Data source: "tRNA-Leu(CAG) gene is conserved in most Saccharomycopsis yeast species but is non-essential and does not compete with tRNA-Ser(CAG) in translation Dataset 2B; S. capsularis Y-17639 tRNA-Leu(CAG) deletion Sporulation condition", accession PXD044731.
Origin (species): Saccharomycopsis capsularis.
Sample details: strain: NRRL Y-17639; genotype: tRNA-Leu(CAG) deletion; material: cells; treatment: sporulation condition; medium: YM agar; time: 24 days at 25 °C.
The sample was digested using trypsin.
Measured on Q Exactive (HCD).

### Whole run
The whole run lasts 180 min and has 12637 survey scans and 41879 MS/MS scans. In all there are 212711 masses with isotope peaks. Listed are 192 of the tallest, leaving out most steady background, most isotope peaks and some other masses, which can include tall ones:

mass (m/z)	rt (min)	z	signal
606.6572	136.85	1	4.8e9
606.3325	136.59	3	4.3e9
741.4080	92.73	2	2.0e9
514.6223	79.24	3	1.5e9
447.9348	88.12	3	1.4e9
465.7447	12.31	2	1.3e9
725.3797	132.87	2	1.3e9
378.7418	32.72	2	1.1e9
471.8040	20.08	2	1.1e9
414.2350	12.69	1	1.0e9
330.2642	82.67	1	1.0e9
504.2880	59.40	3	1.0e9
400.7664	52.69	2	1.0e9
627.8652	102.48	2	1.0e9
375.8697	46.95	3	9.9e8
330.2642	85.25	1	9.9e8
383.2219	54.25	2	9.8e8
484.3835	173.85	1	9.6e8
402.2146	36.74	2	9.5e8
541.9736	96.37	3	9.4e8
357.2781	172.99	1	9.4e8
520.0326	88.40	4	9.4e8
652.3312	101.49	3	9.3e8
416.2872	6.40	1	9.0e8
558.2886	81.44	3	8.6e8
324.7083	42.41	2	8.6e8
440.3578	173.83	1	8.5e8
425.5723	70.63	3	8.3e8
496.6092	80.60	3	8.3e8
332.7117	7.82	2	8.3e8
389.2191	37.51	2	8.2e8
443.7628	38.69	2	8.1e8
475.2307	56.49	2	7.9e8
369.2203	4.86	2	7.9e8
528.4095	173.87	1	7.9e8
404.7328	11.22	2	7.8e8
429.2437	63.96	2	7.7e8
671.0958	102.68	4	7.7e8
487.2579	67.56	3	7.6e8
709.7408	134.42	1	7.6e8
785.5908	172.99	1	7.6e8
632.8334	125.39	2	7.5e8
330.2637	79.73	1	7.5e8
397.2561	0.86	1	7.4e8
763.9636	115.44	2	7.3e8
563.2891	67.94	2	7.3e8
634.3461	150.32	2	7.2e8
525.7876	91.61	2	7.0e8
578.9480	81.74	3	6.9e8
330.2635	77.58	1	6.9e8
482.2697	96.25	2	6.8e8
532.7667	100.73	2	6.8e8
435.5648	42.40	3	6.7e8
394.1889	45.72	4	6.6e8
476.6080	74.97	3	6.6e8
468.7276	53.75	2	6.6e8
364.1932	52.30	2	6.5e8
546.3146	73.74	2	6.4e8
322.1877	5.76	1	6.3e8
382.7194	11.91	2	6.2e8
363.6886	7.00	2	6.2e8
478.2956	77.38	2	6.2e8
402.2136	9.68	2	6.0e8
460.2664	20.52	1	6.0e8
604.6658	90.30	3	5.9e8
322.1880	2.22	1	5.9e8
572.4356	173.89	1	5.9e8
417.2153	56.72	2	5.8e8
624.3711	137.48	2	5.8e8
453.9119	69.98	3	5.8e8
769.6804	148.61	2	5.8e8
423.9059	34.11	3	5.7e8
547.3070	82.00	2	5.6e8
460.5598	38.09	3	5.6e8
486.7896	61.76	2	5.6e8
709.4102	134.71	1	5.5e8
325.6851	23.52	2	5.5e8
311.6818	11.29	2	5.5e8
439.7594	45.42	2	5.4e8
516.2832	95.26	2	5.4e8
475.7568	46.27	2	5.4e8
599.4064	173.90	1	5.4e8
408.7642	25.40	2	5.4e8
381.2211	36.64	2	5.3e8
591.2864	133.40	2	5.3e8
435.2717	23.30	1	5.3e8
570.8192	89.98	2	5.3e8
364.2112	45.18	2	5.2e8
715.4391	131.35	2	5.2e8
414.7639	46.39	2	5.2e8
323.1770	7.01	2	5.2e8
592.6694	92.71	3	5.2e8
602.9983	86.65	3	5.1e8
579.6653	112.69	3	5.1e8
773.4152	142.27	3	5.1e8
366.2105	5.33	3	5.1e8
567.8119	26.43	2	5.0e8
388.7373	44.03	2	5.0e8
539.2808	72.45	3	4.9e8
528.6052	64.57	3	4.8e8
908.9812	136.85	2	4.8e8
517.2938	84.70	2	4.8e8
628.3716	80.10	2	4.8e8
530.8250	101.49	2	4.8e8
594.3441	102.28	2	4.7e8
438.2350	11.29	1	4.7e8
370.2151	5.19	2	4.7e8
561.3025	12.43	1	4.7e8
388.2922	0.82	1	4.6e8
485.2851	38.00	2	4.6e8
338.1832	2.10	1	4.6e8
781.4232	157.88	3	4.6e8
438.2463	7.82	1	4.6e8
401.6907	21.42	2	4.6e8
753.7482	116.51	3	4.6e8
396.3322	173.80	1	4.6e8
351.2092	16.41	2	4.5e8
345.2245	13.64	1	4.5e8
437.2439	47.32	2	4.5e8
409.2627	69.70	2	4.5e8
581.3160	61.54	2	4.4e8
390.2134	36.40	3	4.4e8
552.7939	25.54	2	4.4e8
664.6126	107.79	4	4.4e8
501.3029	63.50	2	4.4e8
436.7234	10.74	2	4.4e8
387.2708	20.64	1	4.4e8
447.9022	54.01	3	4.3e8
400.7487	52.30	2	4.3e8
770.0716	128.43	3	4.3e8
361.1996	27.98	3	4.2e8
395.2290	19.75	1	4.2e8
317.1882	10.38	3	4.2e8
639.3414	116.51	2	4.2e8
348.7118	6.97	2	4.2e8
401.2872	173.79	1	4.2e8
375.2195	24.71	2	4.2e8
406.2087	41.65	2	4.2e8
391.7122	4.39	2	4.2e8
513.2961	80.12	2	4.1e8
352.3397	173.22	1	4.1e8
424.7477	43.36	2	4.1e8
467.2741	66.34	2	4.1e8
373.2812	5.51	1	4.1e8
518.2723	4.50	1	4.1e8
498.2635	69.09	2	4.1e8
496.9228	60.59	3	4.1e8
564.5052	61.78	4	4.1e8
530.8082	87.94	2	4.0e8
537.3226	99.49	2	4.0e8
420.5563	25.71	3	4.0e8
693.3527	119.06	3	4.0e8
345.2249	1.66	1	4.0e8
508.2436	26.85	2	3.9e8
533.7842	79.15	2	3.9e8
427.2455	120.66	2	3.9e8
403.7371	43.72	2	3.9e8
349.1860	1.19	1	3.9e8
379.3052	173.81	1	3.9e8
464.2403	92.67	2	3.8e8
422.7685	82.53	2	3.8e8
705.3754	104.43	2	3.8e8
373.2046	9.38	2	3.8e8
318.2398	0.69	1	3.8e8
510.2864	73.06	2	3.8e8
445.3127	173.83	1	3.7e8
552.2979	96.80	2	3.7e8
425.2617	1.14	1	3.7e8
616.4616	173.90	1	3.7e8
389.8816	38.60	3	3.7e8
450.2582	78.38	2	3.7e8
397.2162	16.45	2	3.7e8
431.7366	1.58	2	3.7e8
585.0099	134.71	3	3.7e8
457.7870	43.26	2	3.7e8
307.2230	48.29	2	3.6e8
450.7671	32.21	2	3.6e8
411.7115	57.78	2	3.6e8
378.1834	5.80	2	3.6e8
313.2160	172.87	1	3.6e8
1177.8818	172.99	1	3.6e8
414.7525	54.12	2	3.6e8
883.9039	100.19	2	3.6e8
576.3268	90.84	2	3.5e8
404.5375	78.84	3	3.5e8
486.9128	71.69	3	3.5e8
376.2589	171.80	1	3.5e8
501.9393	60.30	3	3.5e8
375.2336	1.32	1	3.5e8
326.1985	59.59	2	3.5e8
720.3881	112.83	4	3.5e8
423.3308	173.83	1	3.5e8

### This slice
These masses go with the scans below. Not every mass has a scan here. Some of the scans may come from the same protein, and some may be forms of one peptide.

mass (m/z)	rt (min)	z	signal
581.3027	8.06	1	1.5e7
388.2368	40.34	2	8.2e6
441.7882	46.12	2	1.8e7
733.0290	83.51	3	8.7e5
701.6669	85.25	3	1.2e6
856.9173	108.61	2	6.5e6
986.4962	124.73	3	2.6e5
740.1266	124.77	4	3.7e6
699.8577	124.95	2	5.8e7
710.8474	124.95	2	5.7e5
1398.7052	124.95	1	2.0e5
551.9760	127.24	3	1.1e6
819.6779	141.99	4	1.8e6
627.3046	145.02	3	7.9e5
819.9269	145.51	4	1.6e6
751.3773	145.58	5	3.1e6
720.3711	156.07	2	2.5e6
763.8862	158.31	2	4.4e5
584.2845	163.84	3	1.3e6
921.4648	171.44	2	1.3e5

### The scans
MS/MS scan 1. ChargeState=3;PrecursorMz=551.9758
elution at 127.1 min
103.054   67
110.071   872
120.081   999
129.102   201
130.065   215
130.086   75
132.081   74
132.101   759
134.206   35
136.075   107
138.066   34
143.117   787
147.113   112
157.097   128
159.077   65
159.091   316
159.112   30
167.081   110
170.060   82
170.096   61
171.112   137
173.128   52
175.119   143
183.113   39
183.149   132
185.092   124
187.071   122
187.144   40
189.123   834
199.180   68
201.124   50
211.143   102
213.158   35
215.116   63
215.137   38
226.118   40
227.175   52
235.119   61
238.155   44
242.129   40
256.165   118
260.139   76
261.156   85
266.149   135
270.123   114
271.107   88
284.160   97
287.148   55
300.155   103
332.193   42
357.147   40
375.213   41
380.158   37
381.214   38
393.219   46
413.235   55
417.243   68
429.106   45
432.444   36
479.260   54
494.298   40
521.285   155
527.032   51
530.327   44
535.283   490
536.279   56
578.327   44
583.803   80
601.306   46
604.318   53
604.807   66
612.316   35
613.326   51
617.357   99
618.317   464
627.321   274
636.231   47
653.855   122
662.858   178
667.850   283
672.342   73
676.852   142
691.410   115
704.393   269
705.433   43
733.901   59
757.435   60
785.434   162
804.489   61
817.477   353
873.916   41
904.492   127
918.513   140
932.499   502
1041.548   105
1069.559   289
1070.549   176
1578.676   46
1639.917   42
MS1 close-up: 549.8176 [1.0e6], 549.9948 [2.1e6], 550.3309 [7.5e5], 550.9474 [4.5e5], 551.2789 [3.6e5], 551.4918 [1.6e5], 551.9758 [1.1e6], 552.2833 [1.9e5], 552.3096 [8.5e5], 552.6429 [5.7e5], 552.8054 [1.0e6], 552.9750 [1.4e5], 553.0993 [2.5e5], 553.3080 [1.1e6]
Sequences that fit:
  FRAPEALFHPSVLGL 0.50
  FRAPEALFHPSVIGL 0.50
I/L variants: identical fragment masses.
From: Actin (act1, Q9P3W8, Saccharomycopsis capsularis)
Matched peaks (best match): 110.071 is H immonium, 120.081 is F immonium, 132.101 is y(1), 157.097 is int PS-CO, 167.081 is int PS-H2O, 171.112 is y(2)-H2O, 185.092 is int PS, 189.123 is y(2), 213.158 is int VL, 235.119 is int HP, 266.149 is int PSV-H2O, 284.160 is int PSV, 287.148 is b(2)-NH3, 375.213 is b(3), 393.219 is b(7)^2+, 535.283 is b(9)^2+, 583.803 is b(10)^2+, 601.306 is b(5), 618.317 is b(11)-H2O^2+, 627.321 is b(11)^2+, 667.850 is b(12)-H2O^2+, 672.342 is b(6), 676.852 is b(12)^2+, 757.435 is a(7), 785.434 is b(7), 932.499 is b(8), 1069.559 is b(9)

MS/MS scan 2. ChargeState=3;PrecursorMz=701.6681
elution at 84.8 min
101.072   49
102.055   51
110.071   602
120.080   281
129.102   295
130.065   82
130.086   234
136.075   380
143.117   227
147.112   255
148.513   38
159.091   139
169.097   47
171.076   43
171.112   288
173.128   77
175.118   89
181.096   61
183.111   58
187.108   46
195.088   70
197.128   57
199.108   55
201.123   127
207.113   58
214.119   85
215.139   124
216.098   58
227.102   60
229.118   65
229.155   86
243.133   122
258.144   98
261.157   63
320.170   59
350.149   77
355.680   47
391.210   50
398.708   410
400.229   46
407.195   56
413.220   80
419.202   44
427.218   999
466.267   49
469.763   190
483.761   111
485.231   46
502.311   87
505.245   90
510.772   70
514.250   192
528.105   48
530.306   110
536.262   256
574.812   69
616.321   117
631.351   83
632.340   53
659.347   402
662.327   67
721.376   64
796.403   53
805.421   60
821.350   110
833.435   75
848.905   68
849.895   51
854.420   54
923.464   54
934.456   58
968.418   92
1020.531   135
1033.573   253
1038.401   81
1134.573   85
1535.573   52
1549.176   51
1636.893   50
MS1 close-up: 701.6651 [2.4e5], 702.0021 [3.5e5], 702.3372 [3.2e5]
Sequences that fit:
  RYPIEHGIVTNWDDMEK 0.99
From: Actin (act1, Q9P3W8, Saccharomycopsis capsularis)
Matched peaks: 102.055 is E immonium, 110.071 is H immonium, 129.102 is y(1)-H2O, 130.086 is y(1)-NH3, 136.075 is Y immonium, 143.117 is int GI-CO, 147.112 is y(1), 159.091 is W immonium, 171.112 is int GI, 173.128 is int VT-CO, 183.111 is int VT-H2O, 195.088 is int HG, 201.123 is int VT, 215.139 is int IE-CO, 216.098 is int TN, 243.133 is int IE, 258.144 is y(2)-H2O, 320.170 is b(2), 398.708 is b(6)^2+, 407.195 is y(3), 427.218 is b(7)^2+, 483.761 is b(8)^2+, 502.311 is a(4), 530.306 is b(4), 574.812 is b(10)-H2O^2+, 631.351 is a(5), 659.347 is b(5), 796.403 is b(6), 848.905 is b(14)^2+

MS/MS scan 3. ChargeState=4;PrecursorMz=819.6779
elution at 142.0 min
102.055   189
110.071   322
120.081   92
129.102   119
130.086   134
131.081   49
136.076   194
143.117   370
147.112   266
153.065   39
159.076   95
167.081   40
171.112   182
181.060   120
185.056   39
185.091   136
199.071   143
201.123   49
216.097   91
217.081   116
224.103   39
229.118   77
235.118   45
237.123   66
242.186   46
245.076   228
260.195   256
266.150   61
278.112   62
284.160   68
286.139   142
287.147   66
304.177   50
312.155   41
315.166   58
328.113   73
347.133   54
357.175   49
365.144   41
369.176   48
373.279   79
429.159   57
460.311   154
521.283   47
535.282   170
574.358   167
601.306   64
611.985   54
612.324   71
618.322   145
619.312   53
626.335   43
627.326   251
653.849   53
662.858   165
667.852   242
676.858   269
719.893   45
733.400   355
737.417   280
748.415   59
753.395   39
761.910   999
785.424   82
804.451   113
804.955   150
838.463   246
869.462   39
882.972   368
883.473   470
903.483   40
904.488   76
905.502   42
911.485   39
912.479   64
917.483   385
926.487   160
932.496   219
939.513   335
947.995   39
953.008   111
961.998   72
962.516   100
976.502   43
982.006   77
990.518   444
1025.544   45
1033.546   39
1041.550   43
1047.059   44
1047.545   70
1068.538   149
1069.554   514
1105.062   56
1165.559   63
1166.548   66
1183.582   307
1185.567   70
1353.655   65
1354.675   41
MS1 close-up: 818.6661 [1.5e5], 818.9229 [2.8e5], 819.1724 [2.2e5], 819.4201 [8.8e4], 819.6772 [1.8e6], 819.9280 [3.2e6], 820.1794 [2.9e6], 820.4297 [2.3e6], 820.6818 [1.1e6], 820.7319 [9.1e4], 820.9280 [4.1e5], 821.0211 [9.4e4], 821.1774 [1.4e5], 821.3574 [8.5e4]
Sequences that fit:
  FRAPEALFHPSVLGLESAGIDETTYNSILK 0.99
From: Actin (act1, Q9P3W8, Saccharomycopsis capsularis)
Matched peaks: 102.055 is E immonium, 110.071 is H immonium, 120.081 is F immonium, 129.102 is y(1)-H2O, 130.086 is y(1)-NH3, 131.081 is int SA-CO, 136.076 is Y immonium, 143.117 is int LG-CO, 147.112 is y(1), 159.076 is int SA, 167.081 is int PS-H2O, 171.112 is int LG, 185.091 is int PS, 199.071 is int ES-H2O, 201.123 is int SI, 216.097 is int SAG, 217.081 is int ES, 229.118 is int ID, 235.118 is int HP, 242.186 is y(2)-H2O, 245.076 is int DE, 260.195 is y(2), 266.150 is int PSV-H2O, 278.112 is int YN, 284.160 is int PSV, 286.139 is int GID, 287.147 is b(2)-NH3, 304.177 is b(2), 315.166 is int NSI, 347.133 is int YNS-H2O, 357.175 is int AGID, 365.144 is int YNS, 369.176 is int APEA, 373.279 is y(3), 460.311 is y(4), 535.282 is b(9)^2+, 574.358 is y(5), 601.306 is b(5), 618.322 is b(11)-H2O^2+, 627.326 is b(11)^2+, 667.852 is b(12)-H2O^2+, 676.858 is b(12)^2+, 733.400 is b(13)^2+, 737.417 is y(6), 753.395 is b(14)-NH3^2+, 761.910 is b(14)^2+, 785.424 is b(7), 838.463 is y(7), 882.972 is b(16)^2+, 883.473 is b(16)^2+ 13C, 917.483 is b(17)-H2O^2+, 926.487 is b(17)^2+, 932.496 is b(8), 939.513 is y(8), 953.008 is b(18)-H2O^2+, 961.998 is b(18)^2+, 982.006 is b(19)-NH3^2+, 990.518 is b(19)^2+, 1047.059 is b(20)^2+, 1069.554 is b(9), 1166.548 is y(10)-NH3, 1183.582 is y(10)

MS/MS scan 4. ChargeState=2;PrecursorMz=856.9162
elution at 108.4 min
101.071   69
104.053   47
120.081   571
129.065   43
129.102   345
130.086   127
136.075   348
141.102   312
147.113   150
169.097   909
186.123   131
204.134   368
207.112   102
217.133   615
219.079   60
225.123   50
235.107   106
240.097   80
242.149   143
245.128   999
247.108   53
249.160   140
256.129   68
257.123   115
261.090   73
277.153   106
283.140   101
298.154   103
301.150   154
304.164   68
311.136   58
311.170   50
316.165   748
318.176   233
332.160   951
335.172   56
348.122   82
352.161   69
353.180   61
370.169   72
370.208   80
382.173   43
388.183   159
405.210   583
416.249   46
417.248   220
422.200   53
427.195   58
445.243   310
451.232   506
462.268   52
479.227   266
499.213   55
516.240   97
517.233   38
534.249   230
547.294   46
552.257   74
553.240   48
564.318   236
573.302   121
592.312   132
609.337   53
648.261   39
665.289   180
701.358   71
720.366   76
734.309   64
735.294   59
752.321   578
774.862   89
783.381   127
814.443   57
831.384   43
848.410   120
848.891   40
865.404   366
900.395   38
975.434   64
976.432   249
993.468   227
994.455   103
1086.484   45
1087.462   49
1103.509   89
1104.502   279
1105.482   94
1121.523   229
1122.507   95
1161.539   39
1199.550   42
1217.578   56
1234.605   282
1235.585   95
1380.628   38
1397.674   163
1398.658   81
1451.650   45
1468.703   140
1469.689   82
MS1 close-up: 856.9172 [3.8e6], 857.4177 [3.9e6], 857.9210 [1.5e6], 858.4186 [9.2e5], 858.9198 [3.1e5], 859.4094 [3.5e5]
Sequences that fit:
  [Delta:H(2)C(2)]-FAAYLQQLSMESNGK 0.80
From: Glucose-6-phosphate isomerase (DASC09_046100, A0AAV5QQR8, Saccharomycopsis crataegensis), if the peptide is right
Matched peaks: 101.071 is Q immonium, 104.053 is M immonium, 120.081 is F immonium, 129.102 is y(1)-H2O, 130.086 is y(1)-NH3, 136.075 is Y immonium, 147.113 is y(1), 186.123 is y(2)-H2O, 204.134 is y(2), 207.112 is int AY-CO, 217.133 is a(2), 219.079 is int SM, 235.107 is int AY, 242.149 is int LQ, 245.128 is b(2), 249.160 is int YL-CO, 257.123 is int QQ, 261.090 is int ME, 277.153 is int YL, 298.154 is b(3)-H2O, 301.150 is y(3)-NH3, 316.165 is b(3), 318.176 is y(3), 348.122 is int SME, 370.208 is int LQQ, 388.183 is y(4)-NH3, 405.210 is y(4), 451.232 is a(4), 479.227 is b(4), 516.240 is y(5)-H2O, 534.249 is y(5), 552.257 is y(10)-H2O^2+, 564.318 is a(5), 592.312 is b(5), 648.261 is y(6)-NH3, 665.289 is y(6), 720.366 is b(6), 734.309 is y(7)-H2O, 735.294 is y(7)-NH3, 752.321 is y(7), 848.410 is precursor-NH3^2+, 865.404 is y(8), 976.432 is y(9)-NH3, 993.468 is y(9), 1103.509 is y(10)-H2O, 1104.502 is y(10)-NH3, 1121.523 is y(10), 1217.578 is y(11)-NH3, 1234.605 is y(11), 1397.674 is y(12), 1468.703 is y(13)

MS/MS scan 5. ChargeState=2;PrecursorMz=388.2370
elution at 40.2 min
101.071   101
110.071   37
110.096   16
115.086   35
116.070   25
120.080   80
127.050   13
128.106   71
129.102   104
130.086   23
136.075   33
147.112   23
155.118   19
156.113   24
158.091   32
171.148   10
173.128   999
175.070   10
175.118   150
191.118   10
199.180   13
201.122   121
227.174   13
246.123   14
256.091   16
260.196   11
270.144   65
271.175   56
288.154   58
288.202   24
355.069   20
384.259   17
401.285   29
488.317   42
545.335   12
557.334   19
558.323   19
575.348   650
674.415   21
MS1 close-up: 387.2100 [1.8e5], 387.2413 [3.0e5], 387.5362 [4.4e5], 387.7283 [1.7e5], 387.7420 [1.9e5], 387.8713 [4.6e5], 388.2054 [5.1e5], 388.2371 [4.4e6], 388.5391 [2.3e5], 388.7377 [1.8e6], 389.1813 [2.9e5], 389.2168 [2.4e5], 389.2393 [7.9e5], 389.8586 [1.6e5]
Sequences that fit:
  TVSSLLR 0.50
  TVSSIIR 0.50
I/L variants: identical fragment masses.
From: DNA-directed RNA polymerase subunit (DASC09_014310, A0AAV5QHE5, Saccharomycopsis crataegensis)
Matched peaks (best match): 158.091 is y(1)-NH3, 173.128 is a(2), 175.070 is int SS, 175.118 is y(1), 199.180 is int LL-CO, 201.122 is b(2), 227.174 is int LL, 270.144 is b(3)-H2O, 271.175 is y(2)-NH3, 288.154 is b(3), 288.202 is y(2), 384.259 is y(3)-NH3, 401.285 is y(3), 488.317 is y(4), 557.334 is y(5)-H2O, 558.323 is y(5)-NH3, 575.348 is y(5), 674.415 is y(6)

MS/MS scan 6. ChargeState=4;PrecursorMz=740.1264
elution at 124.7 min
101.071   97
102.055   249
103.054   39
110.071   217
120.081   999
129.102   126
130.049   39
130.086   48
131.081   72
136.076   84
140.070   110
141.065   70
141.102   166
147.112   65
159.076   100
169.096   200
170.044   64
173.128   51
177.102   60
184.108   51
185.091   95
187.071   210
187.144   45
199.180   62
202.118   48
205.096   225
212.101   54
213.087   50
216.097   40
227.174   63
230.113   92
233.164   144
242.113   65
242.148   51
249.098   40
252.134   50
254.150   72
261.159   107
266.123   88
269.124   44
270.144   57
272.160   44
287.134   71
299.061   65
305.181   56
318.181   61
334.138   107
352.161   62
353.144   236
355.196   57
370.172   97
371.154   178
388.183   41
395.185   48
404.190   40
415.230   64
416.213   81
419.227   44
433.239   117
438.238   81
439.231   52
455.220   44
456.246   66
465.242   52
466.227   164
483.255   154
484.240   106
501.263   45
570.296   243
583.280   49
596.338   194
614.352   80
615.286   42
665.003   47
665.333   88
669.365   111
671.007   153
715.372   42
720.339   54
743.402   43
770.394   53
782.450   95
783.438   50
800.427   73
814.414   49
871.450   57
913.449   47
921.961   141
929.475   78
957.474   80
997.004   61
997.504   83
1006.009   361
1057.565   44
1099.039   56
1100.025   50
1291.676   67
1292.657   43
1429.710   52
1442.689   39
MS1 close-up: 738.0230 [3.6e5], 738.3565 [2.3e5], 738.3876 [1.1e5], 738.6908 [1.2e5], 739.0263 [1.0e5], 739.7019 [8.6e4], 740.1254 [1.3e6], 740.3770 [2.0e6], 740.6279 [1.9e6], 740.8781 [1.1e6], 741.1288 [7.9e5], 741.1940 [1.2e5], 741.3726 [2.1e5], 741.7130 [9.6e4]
Sequences that fit:
  QTGTILFGEPATNAQHSFFQLVHQGTK 0.99
From: Glucose-6-phosphate isomerase (DASC09_046100, A0AAV5QQR8, Saccharomycopsis crataegensis)
Matched peaks: 101.071 is a(1), 102.055 is E immonium, 110.071 is H immonium, 120.081 is F immonium, 129.102 is y(1)-H2O, 130.086 is y(1)-NH3, 131.081 is int TG-CO, 141.065 is int TG-H2O, 141.102 is int PA-CO, 147.112 is y(1), 159.076 is int TG, 169.096 is int PA, 177.102 is int FG-CO, 187.071 is int GE, 199.180 is int IL-CO, 202.118 is a(2), 205.096 is int FG, 212.101 is b(2)-H2O, 213.087 is b(2)-NH3, 216.097 is int TN, 227.174 is int IL, 230.113 is b(2), 233.164 is int LF-CO, 242.148 is int QL, 252.134 is int PAT-H2O, 254.150 is int GTI-H2O, 261.159 is int LF, 266.123 is int QH, 269.124 is b(3)-H2O, 270.144 is int PAT, 272.160 is int GTI, 287.134 is b(3), 305.181 is y(3), 318.181 is int LFG, 334.138 is int FGE, 370.172 is b(4)-H2O, 371.154 is b(4)-NH3, 388.183 is b(4), 415.230 is y(4)-H2O, 416.213 is y(4)-NH3, 433.239 is y(4), 455.220 is int PATNA, 483.255 is b(5)-H2O, 484.240 is b(5)-NH3, 501.263 is b(5), 570.296 is y(5), 583.280 is int PATNAQ, 596.338 is b(6)-H2O, 614.352 is b(6), 669.365 is y(6), 671.007 is y(18)^3+, 743.402 is b(7)-H2O, 770.394 is y(13)-NH3^2+, 782.450 is y(7), 800.427 is b(8)-H2O, 814.414 is y(14)^2+, 913.449 is y(16)-NH3^2+, 921.961 is y(16)^2+, 929.475 is b(9)-H2O, 957.474 is y(17)^2+, 997.004 is y(18)-H2O^2+, 997.504 is y(18)-NH3^2+, 1006.009 is y(18)^2+, 1099.039 is y(20)^2+, 1291.676 is y(11)

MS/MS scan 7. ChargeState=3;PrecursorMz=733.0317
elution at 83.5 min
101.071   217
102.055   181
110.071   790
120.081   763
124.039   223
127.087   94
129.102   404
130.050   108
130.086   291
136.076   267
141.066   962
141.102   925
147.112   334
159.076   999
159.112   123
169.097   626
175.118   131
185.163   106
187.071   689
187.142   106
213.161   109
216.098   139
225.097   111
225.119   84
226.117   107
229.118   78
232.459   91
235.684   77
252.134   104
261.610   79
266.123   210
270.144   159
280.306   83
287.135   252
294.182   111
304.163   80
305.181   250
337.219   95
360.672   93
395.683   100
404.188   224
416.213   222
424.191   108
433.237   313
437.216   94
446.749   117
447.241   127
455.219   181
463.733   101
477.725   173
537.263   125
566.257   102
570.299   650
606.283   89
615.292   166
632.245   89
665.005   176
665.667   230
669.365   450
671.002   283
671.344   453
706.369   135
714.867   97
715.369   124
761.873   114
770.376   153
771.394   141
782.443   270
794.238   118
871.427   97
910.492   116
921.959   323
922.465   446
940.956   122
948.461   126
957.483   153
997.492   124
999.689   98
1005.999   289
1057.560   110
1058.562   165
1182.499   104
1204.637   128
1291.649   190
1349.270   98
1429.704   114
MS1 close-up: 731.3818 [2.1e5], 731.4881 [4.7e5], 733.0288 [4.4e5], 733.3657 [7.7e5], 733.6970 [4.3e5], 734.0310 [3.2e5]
Relative to scan 6, the neutral mass is about 760.40 Da lighter. Shared peaks include that scan's y(5), y(6), y(7), y(11), y(16)^2+, y(17)^2+, y(18)^2+ and y(18)^3+.
Sequences that fit:
  GEPATNAQHSFFQLVHQGTK 0.99
From: Glucose-6-phosphate isomerase (DASC09_046100, A0AAV5QQR8, Saccharomycopsis crataegensis)
Matched peaks: 101.071 is Q immonium, 102.055 is E immonium, 110.071 is H immonium, 120.081 is F immonium, 129.102 is y(1)-H2O, 130.086 is y(1)-NH3, 141.102 is int PA-CO, 147.112 is y(1), 159.076 is a(2), 169.097 is int PA, 187.071 is b(2), 216.098 is int TN, 225.097 is int HS, 252.134 is int PAT-H2O, 266.123 is int QH, 270.144 is int PAT, 287.135 is int ATN, 305.181 is y(3), 416.213 is y(4)-NH3, 424.191 is int AQHS, 433.237 is y(4), 446.749 is y(8)-H2O^2+, 447.241 is y(8)-NH3^2+, 455.219 is int PATNA, 570.299 is y(5), 669.365 is y(6), 671.002 is y(18)^3+, 706.369 is y(12)-NH3^2+, 714.867 is y(12)^2+, 715.369 is y(12)^2+ 13C, 770.376 is y(13)-NH3^2+, 782.443 is y(7), 871.427 is y(15)^2+, 910.492 is y(8), 921.959 is y(16)^2+, 922.465 is y(16)^2+ 13C, 948.461 is y(17)-H2O^2+, 957.483 is y(17)^2+, 997.492 is y(18)-NH3^2+, 1005.999 is y(18)^2+, 1057.560 is y(9), 1204.637 is y(10), 1291.649 is y(11)

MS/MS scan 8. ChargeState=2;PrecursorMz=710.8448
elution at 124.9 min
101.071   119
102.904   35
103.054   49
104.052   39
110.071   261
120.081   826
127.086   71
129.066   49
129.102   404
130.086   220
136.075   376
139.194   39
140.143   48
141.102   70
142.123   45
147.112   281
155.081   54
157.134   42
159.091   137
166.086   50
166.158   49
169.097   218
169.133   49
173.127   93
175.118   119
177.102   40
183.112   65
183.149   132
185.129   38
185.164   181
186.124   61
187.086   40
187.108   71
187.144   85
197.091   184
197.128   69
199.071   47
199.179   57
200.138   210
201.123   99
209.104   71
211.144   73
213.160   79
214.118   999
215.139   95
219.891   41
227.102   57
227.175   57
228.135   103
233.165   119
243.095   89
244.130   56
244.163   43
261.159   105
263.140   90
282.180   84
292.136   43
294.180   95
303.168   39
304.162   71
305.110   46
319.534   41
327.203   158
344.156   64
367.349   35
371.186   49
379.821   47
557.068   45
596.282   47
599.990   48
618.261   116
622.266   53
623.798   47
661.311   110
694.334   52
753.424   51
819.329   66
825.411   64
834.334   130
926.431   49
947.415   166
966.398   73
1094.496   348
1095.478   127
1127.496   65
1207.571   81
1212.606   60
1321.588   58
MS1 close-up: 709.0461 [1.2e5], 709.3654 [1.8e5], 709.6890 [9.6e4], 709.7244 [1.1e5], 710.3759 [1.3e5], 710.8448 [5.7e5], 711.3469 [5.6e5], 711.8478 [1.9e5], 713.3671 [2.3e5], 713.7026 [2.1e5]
Sequences that fit:
  VNIFLTDMGNFK with a sodium ion in place of a proton (+21.982 Da); the site is not settled 0.90
From: Isoleucine biosynthesis protein (DASC09_056470, A0AAV5QW21, Saccharomycopsis crataegensis)
Matched peaks: 104.052 is M immonium, 120.081 is F immonium, 129.102 is y(1)-H2O, 130.086 is y(1)-NH3, 147.112 is y(1), 186.124 is a(2), 197.091 is b(2)-NH3, 214.118 is b(2), 294.180 is y(2), 327.203 is b(3), 596.282 is y(5), 661.311 is y(11)^2+, 825.411 is b(7), 834.334 is y(7), 947.415 is y(8), 1094.496 is y(9), 1127.496 is b(10), 1207.571 is y(10)

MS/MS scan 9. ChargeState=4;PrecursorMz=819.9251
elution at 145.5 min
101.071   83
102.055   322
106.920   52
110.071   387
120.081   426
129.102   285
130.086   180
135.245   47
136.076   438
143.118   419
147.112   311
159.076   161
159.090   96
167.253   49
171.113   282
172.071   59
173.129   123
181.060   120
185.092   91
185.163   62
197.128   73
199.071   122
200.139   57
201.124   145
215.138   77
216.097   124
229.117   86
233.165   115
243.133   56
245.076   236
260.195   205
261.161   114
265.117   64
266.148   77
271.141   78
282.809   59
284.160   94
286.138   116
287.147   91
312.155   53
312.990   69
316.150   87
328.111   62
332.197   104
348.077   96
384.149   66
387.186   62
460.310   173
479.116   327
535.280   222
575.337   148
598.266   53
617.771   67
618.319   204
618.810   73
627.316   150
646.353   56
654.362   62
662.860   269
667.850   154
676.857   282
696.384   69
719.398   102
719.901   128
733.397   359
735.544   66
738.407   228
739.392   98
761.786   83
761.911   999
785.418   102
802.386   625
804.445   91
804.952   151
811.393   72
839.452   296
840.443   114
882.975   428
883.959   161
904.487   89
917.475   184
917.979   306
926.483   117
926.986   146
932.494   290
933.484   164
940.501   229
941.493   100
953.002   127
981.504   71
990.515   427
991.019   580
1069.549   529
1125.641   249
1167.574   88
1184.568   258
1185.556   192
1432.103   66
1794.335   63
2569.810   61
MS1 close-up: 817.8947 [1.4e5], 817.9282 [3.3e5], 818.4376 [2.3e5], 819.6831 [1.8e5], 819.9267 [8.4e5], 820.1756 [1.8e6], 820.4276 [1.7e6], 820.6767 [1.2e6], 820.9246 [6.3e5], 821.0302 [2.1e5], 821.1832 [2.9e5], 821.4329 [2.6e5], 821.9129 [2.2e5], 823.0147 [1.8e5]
Compared with scan 3, the neutral mass is about 0.99 Da heavier. Shared peaks include scan 3's b(13)^2+, b(14)^2+, b(16)^2+, b(17)^2+, b(19)^2+, y(1), y(2) and y(4). Moved by the same mass: scan 3's y(5) to 575.337, y(6) to 738.407, y(7) to 839.452, y(8) to 940.501, y(10) to 1184.568.
Sequences that fit:
  FRAPEALFHPSVLGLESAGIDETTYN[Deamidated]SILK 0.98
From: Actin (act1, Q9P3W8, Saccharomycopsis capsularis)
Matched peaks: 102.055 is E immonium, 110.071 is H immonium, 120.081 is F immonium, 129.102 is y(1)-H2O, 130.086 is y(1)-NH3, 136.076 is Y immonium, 143.118 is int LG-CO, 147.112 is y(1), 159.076 is int SA, 171.113 is int LG, 173.129 is int SI-CO, 185.092 is int PS, 201.124 is int SI, 215.138 is int LE-CO, 216.097 is int SAG, 229.117 is int ID, 233.165 is int LF-CO, 243.133 is int LE, 245.076 is int DE, 260.195 is y(2), 261.161 is int LF, 265.117 is int TY, 266.148 is int PSV-H2O, 284.160 is int PSV, 286.138 is int GID, 287.147 is b(2)-NH3, 316.150 is int N[Deamidated]SI, 332.197 is int ALF, 387.186 is int GLES, 460.310 is y(4), 535.280 is b(9)^2+, 575.337 is y(5), 618.319 is b(11)-H2O^2+, 618.810 is b(11)-NH3^2+, 627.316 is b(11)^2+, 667.850 is b(12)-H2O^2+, 676.857 is b(12)^2+, 733.397 is b(13)^2+, 738.407 is y(6), 761.911 is b(14)^2+, 785.418 is b(7), 839.452 is y(7), 882.975 is b(16)^2+, 917.475 is b(17)-H2O^2+, 917.979 is b(17)-NH3^2+, 926.483 is b(17)^2+, 926.986 is b(17)^2+ 13C, 932.494 is b(8), 940.501 is y(8), 953.002 is b(18)-H2O^2+, 981.504 is b(19)-H2O^2+, 990.515 is b(19)^2+, 991.019 is b(19)^2+ 13C, 1069.549 is b(9), 1184.568 is y(10)

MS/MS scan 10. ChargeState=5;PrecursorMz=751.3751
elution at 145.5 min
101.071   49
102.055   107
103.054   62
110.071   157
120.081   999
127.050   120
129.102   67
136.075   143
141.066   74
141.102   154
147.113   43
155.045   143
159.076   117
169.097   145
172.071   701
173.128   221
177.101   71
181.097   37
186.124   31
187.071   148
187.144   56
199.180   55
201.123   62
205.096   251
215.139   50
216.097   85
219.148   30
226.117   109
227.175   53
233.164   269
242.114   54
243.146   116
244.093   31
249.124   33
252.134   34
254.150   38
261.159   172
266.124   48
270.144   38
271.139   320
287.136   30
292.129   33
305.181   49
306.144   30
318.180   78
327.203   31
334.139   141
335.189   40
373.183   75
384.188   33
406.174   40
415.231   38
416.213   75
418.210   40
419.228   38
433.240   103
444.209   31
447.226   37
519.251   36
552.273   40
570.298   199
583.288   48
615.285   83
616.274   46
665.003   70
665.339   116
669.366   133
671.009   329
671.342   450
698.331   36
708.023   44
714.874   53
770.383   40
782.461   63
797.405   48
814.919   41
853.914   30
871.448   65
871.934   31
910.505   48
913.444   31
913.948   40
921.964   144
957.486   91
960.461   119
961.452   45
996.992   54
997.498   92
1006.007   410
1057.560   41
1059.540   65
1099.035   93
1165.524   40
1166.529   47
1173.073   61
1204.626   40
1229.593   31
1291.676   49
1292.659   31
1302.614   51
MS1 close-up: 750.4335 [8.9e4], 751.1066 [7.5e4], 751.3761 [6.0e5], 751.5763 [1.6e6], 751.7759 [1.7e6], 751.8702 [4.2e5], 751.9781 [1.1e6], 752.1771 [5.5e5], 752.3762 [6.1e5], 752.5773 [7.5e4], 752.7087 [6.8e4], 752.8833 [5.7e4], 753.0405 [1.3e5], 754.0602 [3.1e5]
Relative to scan 6, the neutral mass is about 795.36 Da heavier. The peaks in common include that scan's y(6), y(7), y(11), y(16)^2+, y(17)^2+, y(18)^2+, y(18)^3+ and y(20)^2+.
Sequences that fit:
  GNVFTNYQTGTILFGEPATNAQHSFFQLVHQGTK 0.99
From: Glucose-6-phosphate isomerase (DASC09_046100, A0AAV5QQR8, Saccharomycopsis crataegensis)
Matched peaks: 101.071 is Q immonium, 102.055 is E immonium, 110.071 is H immonium, 120.081 is F immonium, 129.102 is y(1)-H2O, 136.075 is Y immonium, 141.066 is int TG-H2O, 141.102 is int PA-CO, 147.113 is y(1), 155.045 is b(2)-NH3, 159.076 is int TG, 169.097 is int PA, 172.071 is b(2), 177.101 is int FG-CO, 187.071 is int GE, 187.144 is int TI-CO, 199.180 is int IL-CO, 205.096 is int FG, 215.139 is int TI, 216.097 is int TN, 227.175 is int IL, 233.164 is int LF-CO, 243.146 is a(3), 249.124 is int FT, 252.134 is int PAT-H2O, 261.159 is int LF, 266.124 is int QH, 270.144 is int PAT, 271.139 is b(3), 287.136 is int QTG, 292.129 is int YQ, 305.181 is y(3), 318.180 is int LFG, 334.139 is int FGE, 335.189 is y(6)^2+, 384.188 is int PATN, 406.174 is int NYQ, 415.231 is y(4)-H2O, 416.213 is y(4)-NH3, 418.210 is b(4), 433.240 is y(4), 447.226 is int LFGE, 519.251 is b(5), 570.298 is y(5), 615.285 is b(6)-H2O, 616.274 is b(6)-NH3, 669.366 is y(6), 671.009 is y(18)^3+, 671.342 is y(18)^3+ 13C, 714.874 is y(12)^2+, 770.383 is y(13)-NH3^2+, 782.461 is y(7), 871.448 is y(15)^2+, 910.505 is y(8), 913.444 is y(16)-NH3^2+, 913.948 is y(16)-NH3^2+ 13C, 921.964 is y(16)^2+, 957.486 is y(17)^2+, 996.992 is y(18)-H2O^2+, 997.498 is y(18)-NH3^2+, 1006.007 is y(18)^2+, 1057.560 is y(9), 1099.035 is y(20)^2+, 1165.524 is b(11)-H2O, 1166.529 is b(11)-NH3, 1204.626 is y(10), 1291.676 is y(11)

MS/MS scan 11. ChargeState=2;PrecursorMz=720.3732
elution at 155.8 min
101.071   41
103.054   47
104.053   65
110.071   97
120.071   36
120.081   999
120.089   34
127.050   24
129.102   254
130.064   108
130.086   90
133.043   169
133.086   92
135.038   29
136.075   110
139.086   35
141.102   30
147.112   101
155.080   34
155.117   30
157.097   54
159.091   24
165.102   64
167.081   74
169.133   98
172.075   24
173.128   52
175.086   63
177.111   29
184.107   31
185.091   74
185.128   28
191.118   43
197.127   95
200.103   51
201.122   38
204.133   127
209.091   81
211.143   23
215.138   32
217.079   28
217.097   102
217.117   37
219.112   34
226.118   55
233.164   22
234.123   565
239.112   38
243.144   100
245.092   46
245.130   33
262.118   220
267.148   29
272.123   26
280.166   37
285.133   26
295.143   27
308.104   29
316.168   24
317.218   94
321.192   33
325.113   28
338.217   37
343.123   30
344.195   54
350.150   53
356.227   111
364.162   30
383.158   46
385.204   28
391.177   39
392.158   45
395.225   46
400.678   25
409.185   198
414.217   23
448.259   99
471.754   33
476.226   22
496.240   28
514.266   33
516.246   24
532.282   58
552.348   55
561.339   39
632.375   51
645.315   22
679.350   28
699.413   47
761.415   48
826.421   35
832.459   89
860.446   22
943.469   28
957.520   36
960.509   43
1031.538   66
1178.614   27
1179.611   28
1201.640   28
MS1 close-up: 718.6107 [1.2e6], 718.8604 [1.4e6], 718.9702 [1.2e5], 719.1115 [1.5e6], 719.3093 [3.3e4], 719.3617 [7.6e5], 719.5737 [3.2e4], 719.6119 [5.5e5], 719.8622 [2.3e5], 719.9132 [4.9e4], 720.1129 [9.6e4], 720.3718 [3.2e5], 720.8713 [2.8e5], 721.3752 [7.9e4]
Sequences that fit:
  NFFAQAEALMLGK 0.99
From: Glucose-6-phosphate isomerase (DASC09_046100, A0AAV5QQR8, Saccharomycopsis crataegensis)
Matched peaks: 101.071 is Q immonium, 104.053 is M immonium, 120.081 is F immonium, 129.102 is y(1)-H2O, 130.086 is y(1)-NH3, 147.112 is y(1), 185.128 is int AL, 191.118 is int FA-CO, 200.103 is int AQ, 204.133 is y(2), 219.112 is int FA, 234.123 is a(2), 245.092 is b(2)-NH3, 245.130 is int LM, 262.118 is b(2), 267.148 is int FF-CO, 272.123 is int AEA, 295.143 is int FF, 316.168 is int ALM, 317.218 is y(3), 385.204 is int AEAL, 391.177 is b(3)-H2O, 392.158 is b(3)-NH3, 409.185 is b(3), 448.259 is y(4), 471.754 is y(9)-H2O^2+, 561.339 is y(5), 632.375 is y(6), 761.415 is y(7), 832.459 is y(8), 943.469 is y(9)-NH3, 960.509 is y(9), 1031.538 is y(10), 1178.614 is y(11), 1179.611 is y(11) 13C

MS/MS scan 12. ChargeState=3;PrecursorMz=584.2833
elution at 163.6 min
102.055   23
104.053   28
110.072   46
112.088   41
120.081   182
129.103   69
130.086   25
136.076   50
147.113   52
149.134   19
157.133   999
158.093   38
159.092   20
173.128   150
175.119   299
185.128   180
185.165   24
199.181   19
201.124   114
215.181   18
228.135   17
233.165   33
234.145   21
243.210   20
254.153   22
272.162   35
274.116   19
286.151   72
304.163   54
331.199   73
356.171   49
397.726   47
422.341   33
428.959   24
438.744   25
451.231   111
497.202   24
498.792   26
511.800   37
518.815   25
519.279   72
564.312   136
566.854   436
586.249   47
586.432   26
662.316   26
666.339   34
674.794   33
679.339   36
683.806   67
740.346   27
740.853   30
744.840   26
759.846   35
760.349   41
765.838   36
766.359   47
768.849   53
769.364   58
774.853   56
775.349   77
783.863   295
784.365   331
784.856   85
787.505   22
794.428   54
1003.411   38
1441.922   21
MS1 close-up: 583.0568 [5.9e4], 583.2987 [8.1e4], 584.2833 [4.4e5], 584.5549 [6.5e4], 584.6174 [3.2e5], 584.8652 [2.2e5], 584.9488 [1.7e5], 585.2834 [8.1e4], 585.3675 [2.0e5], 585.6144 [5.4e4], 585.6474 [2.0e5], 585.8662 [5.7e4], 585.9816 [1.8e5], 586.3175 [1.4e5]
Sequences that fit: none found

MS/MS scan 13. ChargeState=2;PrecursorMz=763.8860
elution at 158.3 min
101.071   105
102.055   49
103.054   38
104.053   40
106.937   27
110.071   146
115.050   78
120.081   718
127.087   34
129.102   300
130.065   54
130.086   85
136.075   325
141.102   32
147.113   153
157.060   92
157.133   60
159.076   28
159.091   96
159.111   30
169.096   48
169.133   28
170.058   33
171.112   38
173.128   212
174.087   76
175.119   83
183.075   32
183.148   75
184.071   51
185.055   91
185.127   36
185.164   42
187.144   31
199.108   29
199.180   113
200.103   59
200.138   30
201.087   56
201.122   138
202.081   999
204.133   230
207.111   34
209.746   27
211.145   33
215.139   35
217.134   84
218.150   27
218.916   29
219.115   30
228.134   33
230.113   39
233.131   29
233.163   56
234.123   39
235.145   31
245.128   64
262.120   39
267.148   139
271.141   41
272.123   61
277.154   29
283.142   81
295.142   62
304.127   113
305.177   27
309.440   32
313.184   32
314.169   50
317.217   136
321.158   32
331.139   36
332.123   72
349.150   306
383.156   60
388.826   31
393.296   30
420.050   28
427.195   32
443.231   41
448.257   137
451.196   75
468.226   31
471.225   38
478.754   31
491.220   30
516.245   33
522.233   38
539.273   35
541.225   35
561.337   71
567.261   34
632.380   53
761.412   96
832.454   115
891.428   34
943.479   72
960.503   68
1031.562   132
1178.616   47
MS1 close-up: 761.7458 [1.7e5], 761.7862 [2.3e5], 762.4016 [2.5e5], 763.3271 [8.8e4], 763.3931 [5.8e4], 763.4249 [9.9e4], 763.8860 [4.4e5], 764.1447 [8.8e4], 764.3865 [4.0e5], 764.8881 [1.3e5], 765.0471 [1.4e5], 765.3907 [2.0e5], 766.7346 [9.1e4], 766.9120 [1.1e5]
Against scan 11, this peptide measures about 87.03 Da heavier. The peaks in common include that scan's y(3), y(4), y(5), y(6), y(7), y(8), y(9) and y(11). Moved by the same mass: scan 11's b(2) to 349.150 (b(3) here).
Sequences that fit:
  SNFFAQAEALMLGK 0.99
From: Glucose-6-phosphate isomerase (DASC09_046100, A0AAV5QQR8, Saccharomycopsis crataegensis)
Matched peaks: 101.071 is Q immonium, 102.055 is E immonium, 104.053 is M immonium, 120.081 is F immonium, 129.102 is y(1)-H2O, 130.086 is y(1)-NH3, 147.113 is y(1), 157.133 is int AL-CO, 171.112 is int LG, 174.087 is a(2), 183.075 is int AE-H2O, 184.071 is b(2)-H2O, 185.055 is b(2)-NH3, 185.127 is int AL, 200.103 is int AQ, 201.087 is int AE, 202.081 is b(2), 204.133 is y(2), 234.123 is int NF-CO, 262.120 is int NF, 267.148 is int FF-CO, 271.141 is int AQA, 272.123 is int AEA, 295.142 is int FF, 314.169 is int EAL, 317.217 is y(3), 321.158 is a(3), 331.139 is b(3)-H2O, 332.123 is b(3)-NH3, 349.150 is b(3), 448.257 is y(4), 561.337 is y(5), 567.261 is b(5), 632.380 is y(6), 761.412 is y(7), 832.454 is y(8), 943.479 is y(9)-NH3, 960.503 is y(9), 1031.562 is y(10), 1178.616 is y(11)

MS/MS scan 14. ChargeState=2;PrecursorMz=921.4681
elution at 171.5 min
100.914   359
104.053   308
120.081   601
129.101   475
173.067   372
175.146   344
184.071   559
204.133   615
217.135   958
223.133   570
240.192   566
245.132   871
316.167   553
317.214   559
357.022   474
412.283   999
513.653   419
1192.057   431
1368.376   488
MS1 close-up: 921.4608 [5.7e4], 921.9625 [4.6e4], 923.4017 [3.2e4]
Sequences that fit:
  MLASNFFAQAEALMLGK 0.90
From: Glucose-6-phosphate isomerase (DASC09_046100, A0AAV5QQR8, Saccharomycopsis crataegensis)
Matched peaks: 104.053 is M immonium, 120.081 is F immonium, 129.101 is y(1)-H2O, 204.133 is y(2), 217.135 is a(2), 245.132 is b(2), 316.167 is b(3), 317.214 is y(3)

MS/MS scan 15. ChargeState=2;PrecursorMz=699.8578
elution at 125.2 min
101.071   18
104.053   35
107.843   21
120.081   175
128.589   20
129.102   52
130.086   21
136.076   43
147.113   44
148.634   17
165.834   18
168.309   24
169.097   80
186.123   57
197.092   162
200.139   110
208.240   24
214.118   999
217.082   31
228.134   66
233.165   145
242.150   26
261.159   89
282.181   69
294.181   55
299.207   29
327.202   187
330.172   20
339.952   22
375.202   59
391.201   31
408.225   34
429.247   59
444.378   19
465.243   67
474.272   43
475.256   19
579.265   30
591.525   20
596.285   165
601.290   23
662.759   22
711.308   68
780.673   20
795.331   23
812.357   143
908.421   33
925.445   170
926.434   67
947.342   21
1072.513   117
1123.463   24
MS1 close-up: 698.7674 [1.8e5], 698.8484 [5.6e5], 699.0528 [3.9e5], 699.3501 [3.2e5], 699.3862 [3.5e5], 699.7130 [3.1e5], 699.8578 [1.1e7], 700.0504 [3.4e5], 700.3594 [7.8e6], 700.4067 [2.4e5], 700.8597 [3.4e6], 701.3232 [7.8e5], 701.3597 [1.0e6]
Relative to scan 8, the neutral mass is about 21.97 Da lighter. The peaks in common include that scan's b(2), b(3), y(1), y(2) and y(5). Moved by the same mass: scan 8's y(7) to 812.357, y(8) to 925.445, y(9) to 1072.513.
Sequences that fit:
  VNIFLTDMGNFK 0.99
From: Isoleucine biosynthesis protein (DASC09_056470, A0AAV5QW21, Saccharomycopsis crataegensis)
Matched peaks: 104.053 is M immonium, 120.081 is F immonium, 129.102 is y(1)-H2O, 130.086 is y(1)-NH3, 147.113 is y(1), 186.123 is a(2), 197.092 is b(2)-NH3, 200.139 is int NI-CO, 214.118 is b(2), 217.082 is int TD, 228.134 is int NI, 233.165 is int IF-CO, 261.159 is int IF, 294.181 is y(2), 299.207 is a(3), 327.202 is b(3), 375.202 is int NIF, 391.201 is y(3)-NH3, 408.225 is y(3), 465.243 is y(4), 474.272 is b(4), 579.265 is y(5)-NH3, 596.285 is y(5), 711.308 is y(6), 795.331 is y(7)-NH3, 812.357 is y(7), 908.421 is y(8)-NH3, 925.445 is y(8), 1072.513 is y(9)

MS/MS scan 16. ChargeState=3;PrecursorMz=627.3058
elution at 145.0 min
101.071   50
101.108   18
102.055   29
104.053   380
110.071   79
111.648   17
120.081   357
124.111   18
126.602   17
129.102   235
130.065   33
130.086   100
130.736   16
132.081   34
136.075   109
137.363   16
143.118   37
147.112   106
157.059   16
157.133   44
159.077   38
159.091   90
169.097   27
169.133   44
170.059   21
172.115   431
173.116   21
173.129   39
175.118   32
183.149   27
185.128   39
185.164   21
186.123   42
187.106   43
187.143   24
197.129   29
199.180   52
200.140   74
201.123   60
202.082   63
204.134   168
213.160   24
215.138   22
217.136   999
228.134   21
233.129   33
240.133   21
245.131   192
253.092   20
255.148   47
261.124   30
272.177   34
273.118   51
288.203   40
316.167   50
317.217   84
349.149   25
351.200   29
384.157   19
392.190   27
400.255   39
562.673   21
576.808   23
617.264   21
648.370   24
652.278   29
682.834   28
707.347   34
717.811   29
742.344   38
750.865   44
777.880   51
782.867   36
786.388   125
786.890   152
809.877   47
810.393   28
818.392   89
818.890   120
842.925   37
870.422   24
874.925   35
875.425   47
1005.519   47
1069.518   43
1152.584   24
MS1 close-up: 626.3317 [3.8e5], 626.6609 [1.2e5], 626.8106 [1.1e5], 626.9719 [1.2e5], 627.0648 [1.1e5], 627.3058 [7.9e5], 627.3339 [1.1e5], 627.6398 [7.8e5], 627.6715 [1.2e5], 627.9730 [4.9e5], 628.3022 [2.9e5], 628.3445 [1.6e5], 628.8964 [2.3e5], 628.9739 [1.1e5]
Relative to scan 14, this peptide measures about 37.97 Da heavier. Shared peaks include that scan's b(2), b(3), y(2) and y(3).
Sequences that fit:
  MLASNFFAQAEALM[Oxidation]LGK, carrying a sodium ion in place of a proton (+21.982 Da) at an undetermined site 0.90
From: Glucose-6-phosphate isomerase (DASC09_046100, A0AAV5QQR8, Saccharomycopsis crataegensis)
Matched peaks: 101.071 is Q immonium, 101.108 is K immonium, 104.053 is M immonium, 120.081 is F immonium, 129.102 is y(1)-H2O, 130.086 is y(1)-NH3, 147.112 is y(1), 157.133 is int LA-CO, 159.077 is int AS, 185.128 is int LA, 186.123 is y(2)-H2O, 187.106 is y(2)-NH3, 202.082 is int SN, 204.134 is y(2), 217.136 is a(2), 233.129 is int LM[Oxidation]-CO, 245.131 is b(2), 261.124 is int LM[Oxidation], 273.118 is int ASN, 316.167 is b(3), 317.217 is y(3), 349.149 is int SNF, 400.255 is y(4)-CH4SO, 648.370 is y(6), 782.867 is y(14)^2+, 786.388 is y(15)-CH4SO^2+, 786.890 is y(15)-CH4SO^2+ 13C, 809.877 is y(15)-NH3^2+, 818.392 is y(15)^2+, 818.890 is y(15)^2+ 13C, 870.422 is y(8), 874.925 is y(16)^2+, 875.425 is y(16)^2+ 13C, 1069.518 is y(10)

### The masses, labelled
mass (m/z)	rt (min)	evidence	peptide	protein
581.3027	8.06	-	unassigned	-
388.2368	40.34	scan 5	TVSSLLR (I or L uncertain)	DNA-directed RNA polymerase subunit (A0AAV5QHE5)
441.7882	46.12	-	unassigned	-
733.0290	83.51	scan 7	GEPATNAQHSFFQLVHQGTK	Glucose-6-phosphate isomerase (A0AAV5QQR8)
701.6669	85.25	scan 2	RYPIEHGIVTNWDDMEK	act1
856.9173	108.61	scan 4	[Delta:H(2)C(2)]-FAAYLQQLSMESNGK (uncertain)	Glucose-6-phosphate isomerase (A0AAV5QQR8), if the peptide is right
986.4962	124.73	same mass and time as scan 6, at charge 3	QTGTILFGEPATNAQHSFFQLVHQGTK	Glucose-6-phosphate isomerase (A0AAV5QQR8)
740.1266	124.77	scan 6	QTGTILFGEPATNAQHSFFQLVHQGTK	Glucose-6-phosphate isomerase (A0AAV5QQR8)
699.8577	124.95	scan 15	VNIFLTDMGNFK	Isoleucine biosynthesis protein (A0AAV5QW21)
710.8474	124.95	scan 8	VNIFLTDMGNFK and a sodium ion in place of a proton (+21.982 Da), position not fixed by the fragments	Isoleucine biosynthesis protein (A0AAV5QW21)
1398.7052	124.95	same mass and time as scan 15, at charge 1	VNIFLTDMGNFK	Isoleucine biosynthesis protein (A0AAV5QW21)
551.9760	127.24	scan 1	FRAPEALFHPSVLGL (I or L uncertain)	act1
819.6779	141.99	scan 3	FRAPEALFHPSVLGLESAGIDETTYNSILK	act1
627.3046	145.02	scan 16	MLASNFFAQAEALM[Oxidation]LGK plus a sodium ion in place of a proton (+21.982 Da), site not determined	Glucose-6-phosphate isomerase (A0AAV5QQR8)
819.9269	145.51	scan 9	FRAPEALFHPSVLGLESAGIDETTYN[Deamidated]SILK	act1
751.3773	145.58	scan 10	GNVFTNYQTGTILFGEPATNAQHSFFQLVHQGTK	Glucose-6-phosphate isomerase (A0AAV5QQR8)
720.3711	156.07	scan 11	NFFAQAEALMLGK	Glucose-6-phosphate isomerase (A0AAV5QQR8)
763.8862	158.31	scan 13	SNFFAQAEALMLGK	Glucose-6-phosphate isomerase (A0AAV5QQR8)
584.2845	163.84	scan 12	unassigned	-
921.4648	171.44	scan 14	MLASNFFAQAEALMLGK	Glucose-6-phosphate isomerase (A0AAV5QQR8)

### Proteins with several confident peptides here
- Scans 1, 2, 3 and 9: 3 peptides of Actin (act1, Q9P3W8, Saccharomycopsis capsularis). These scans cover residues 36-52 and 223-252 of its 326 residues.
- Scans 6, 7, 10, 11, 13, 14 and 16: 6 peptides of Glucose-6-phosphate isomerase (DASC09_046100, A0AAV5QQR8, Saccharomycopsis crataegensis). These scans cover residues 377-410 and 434-450 of its 558 residues. Scan 4 may belong here too.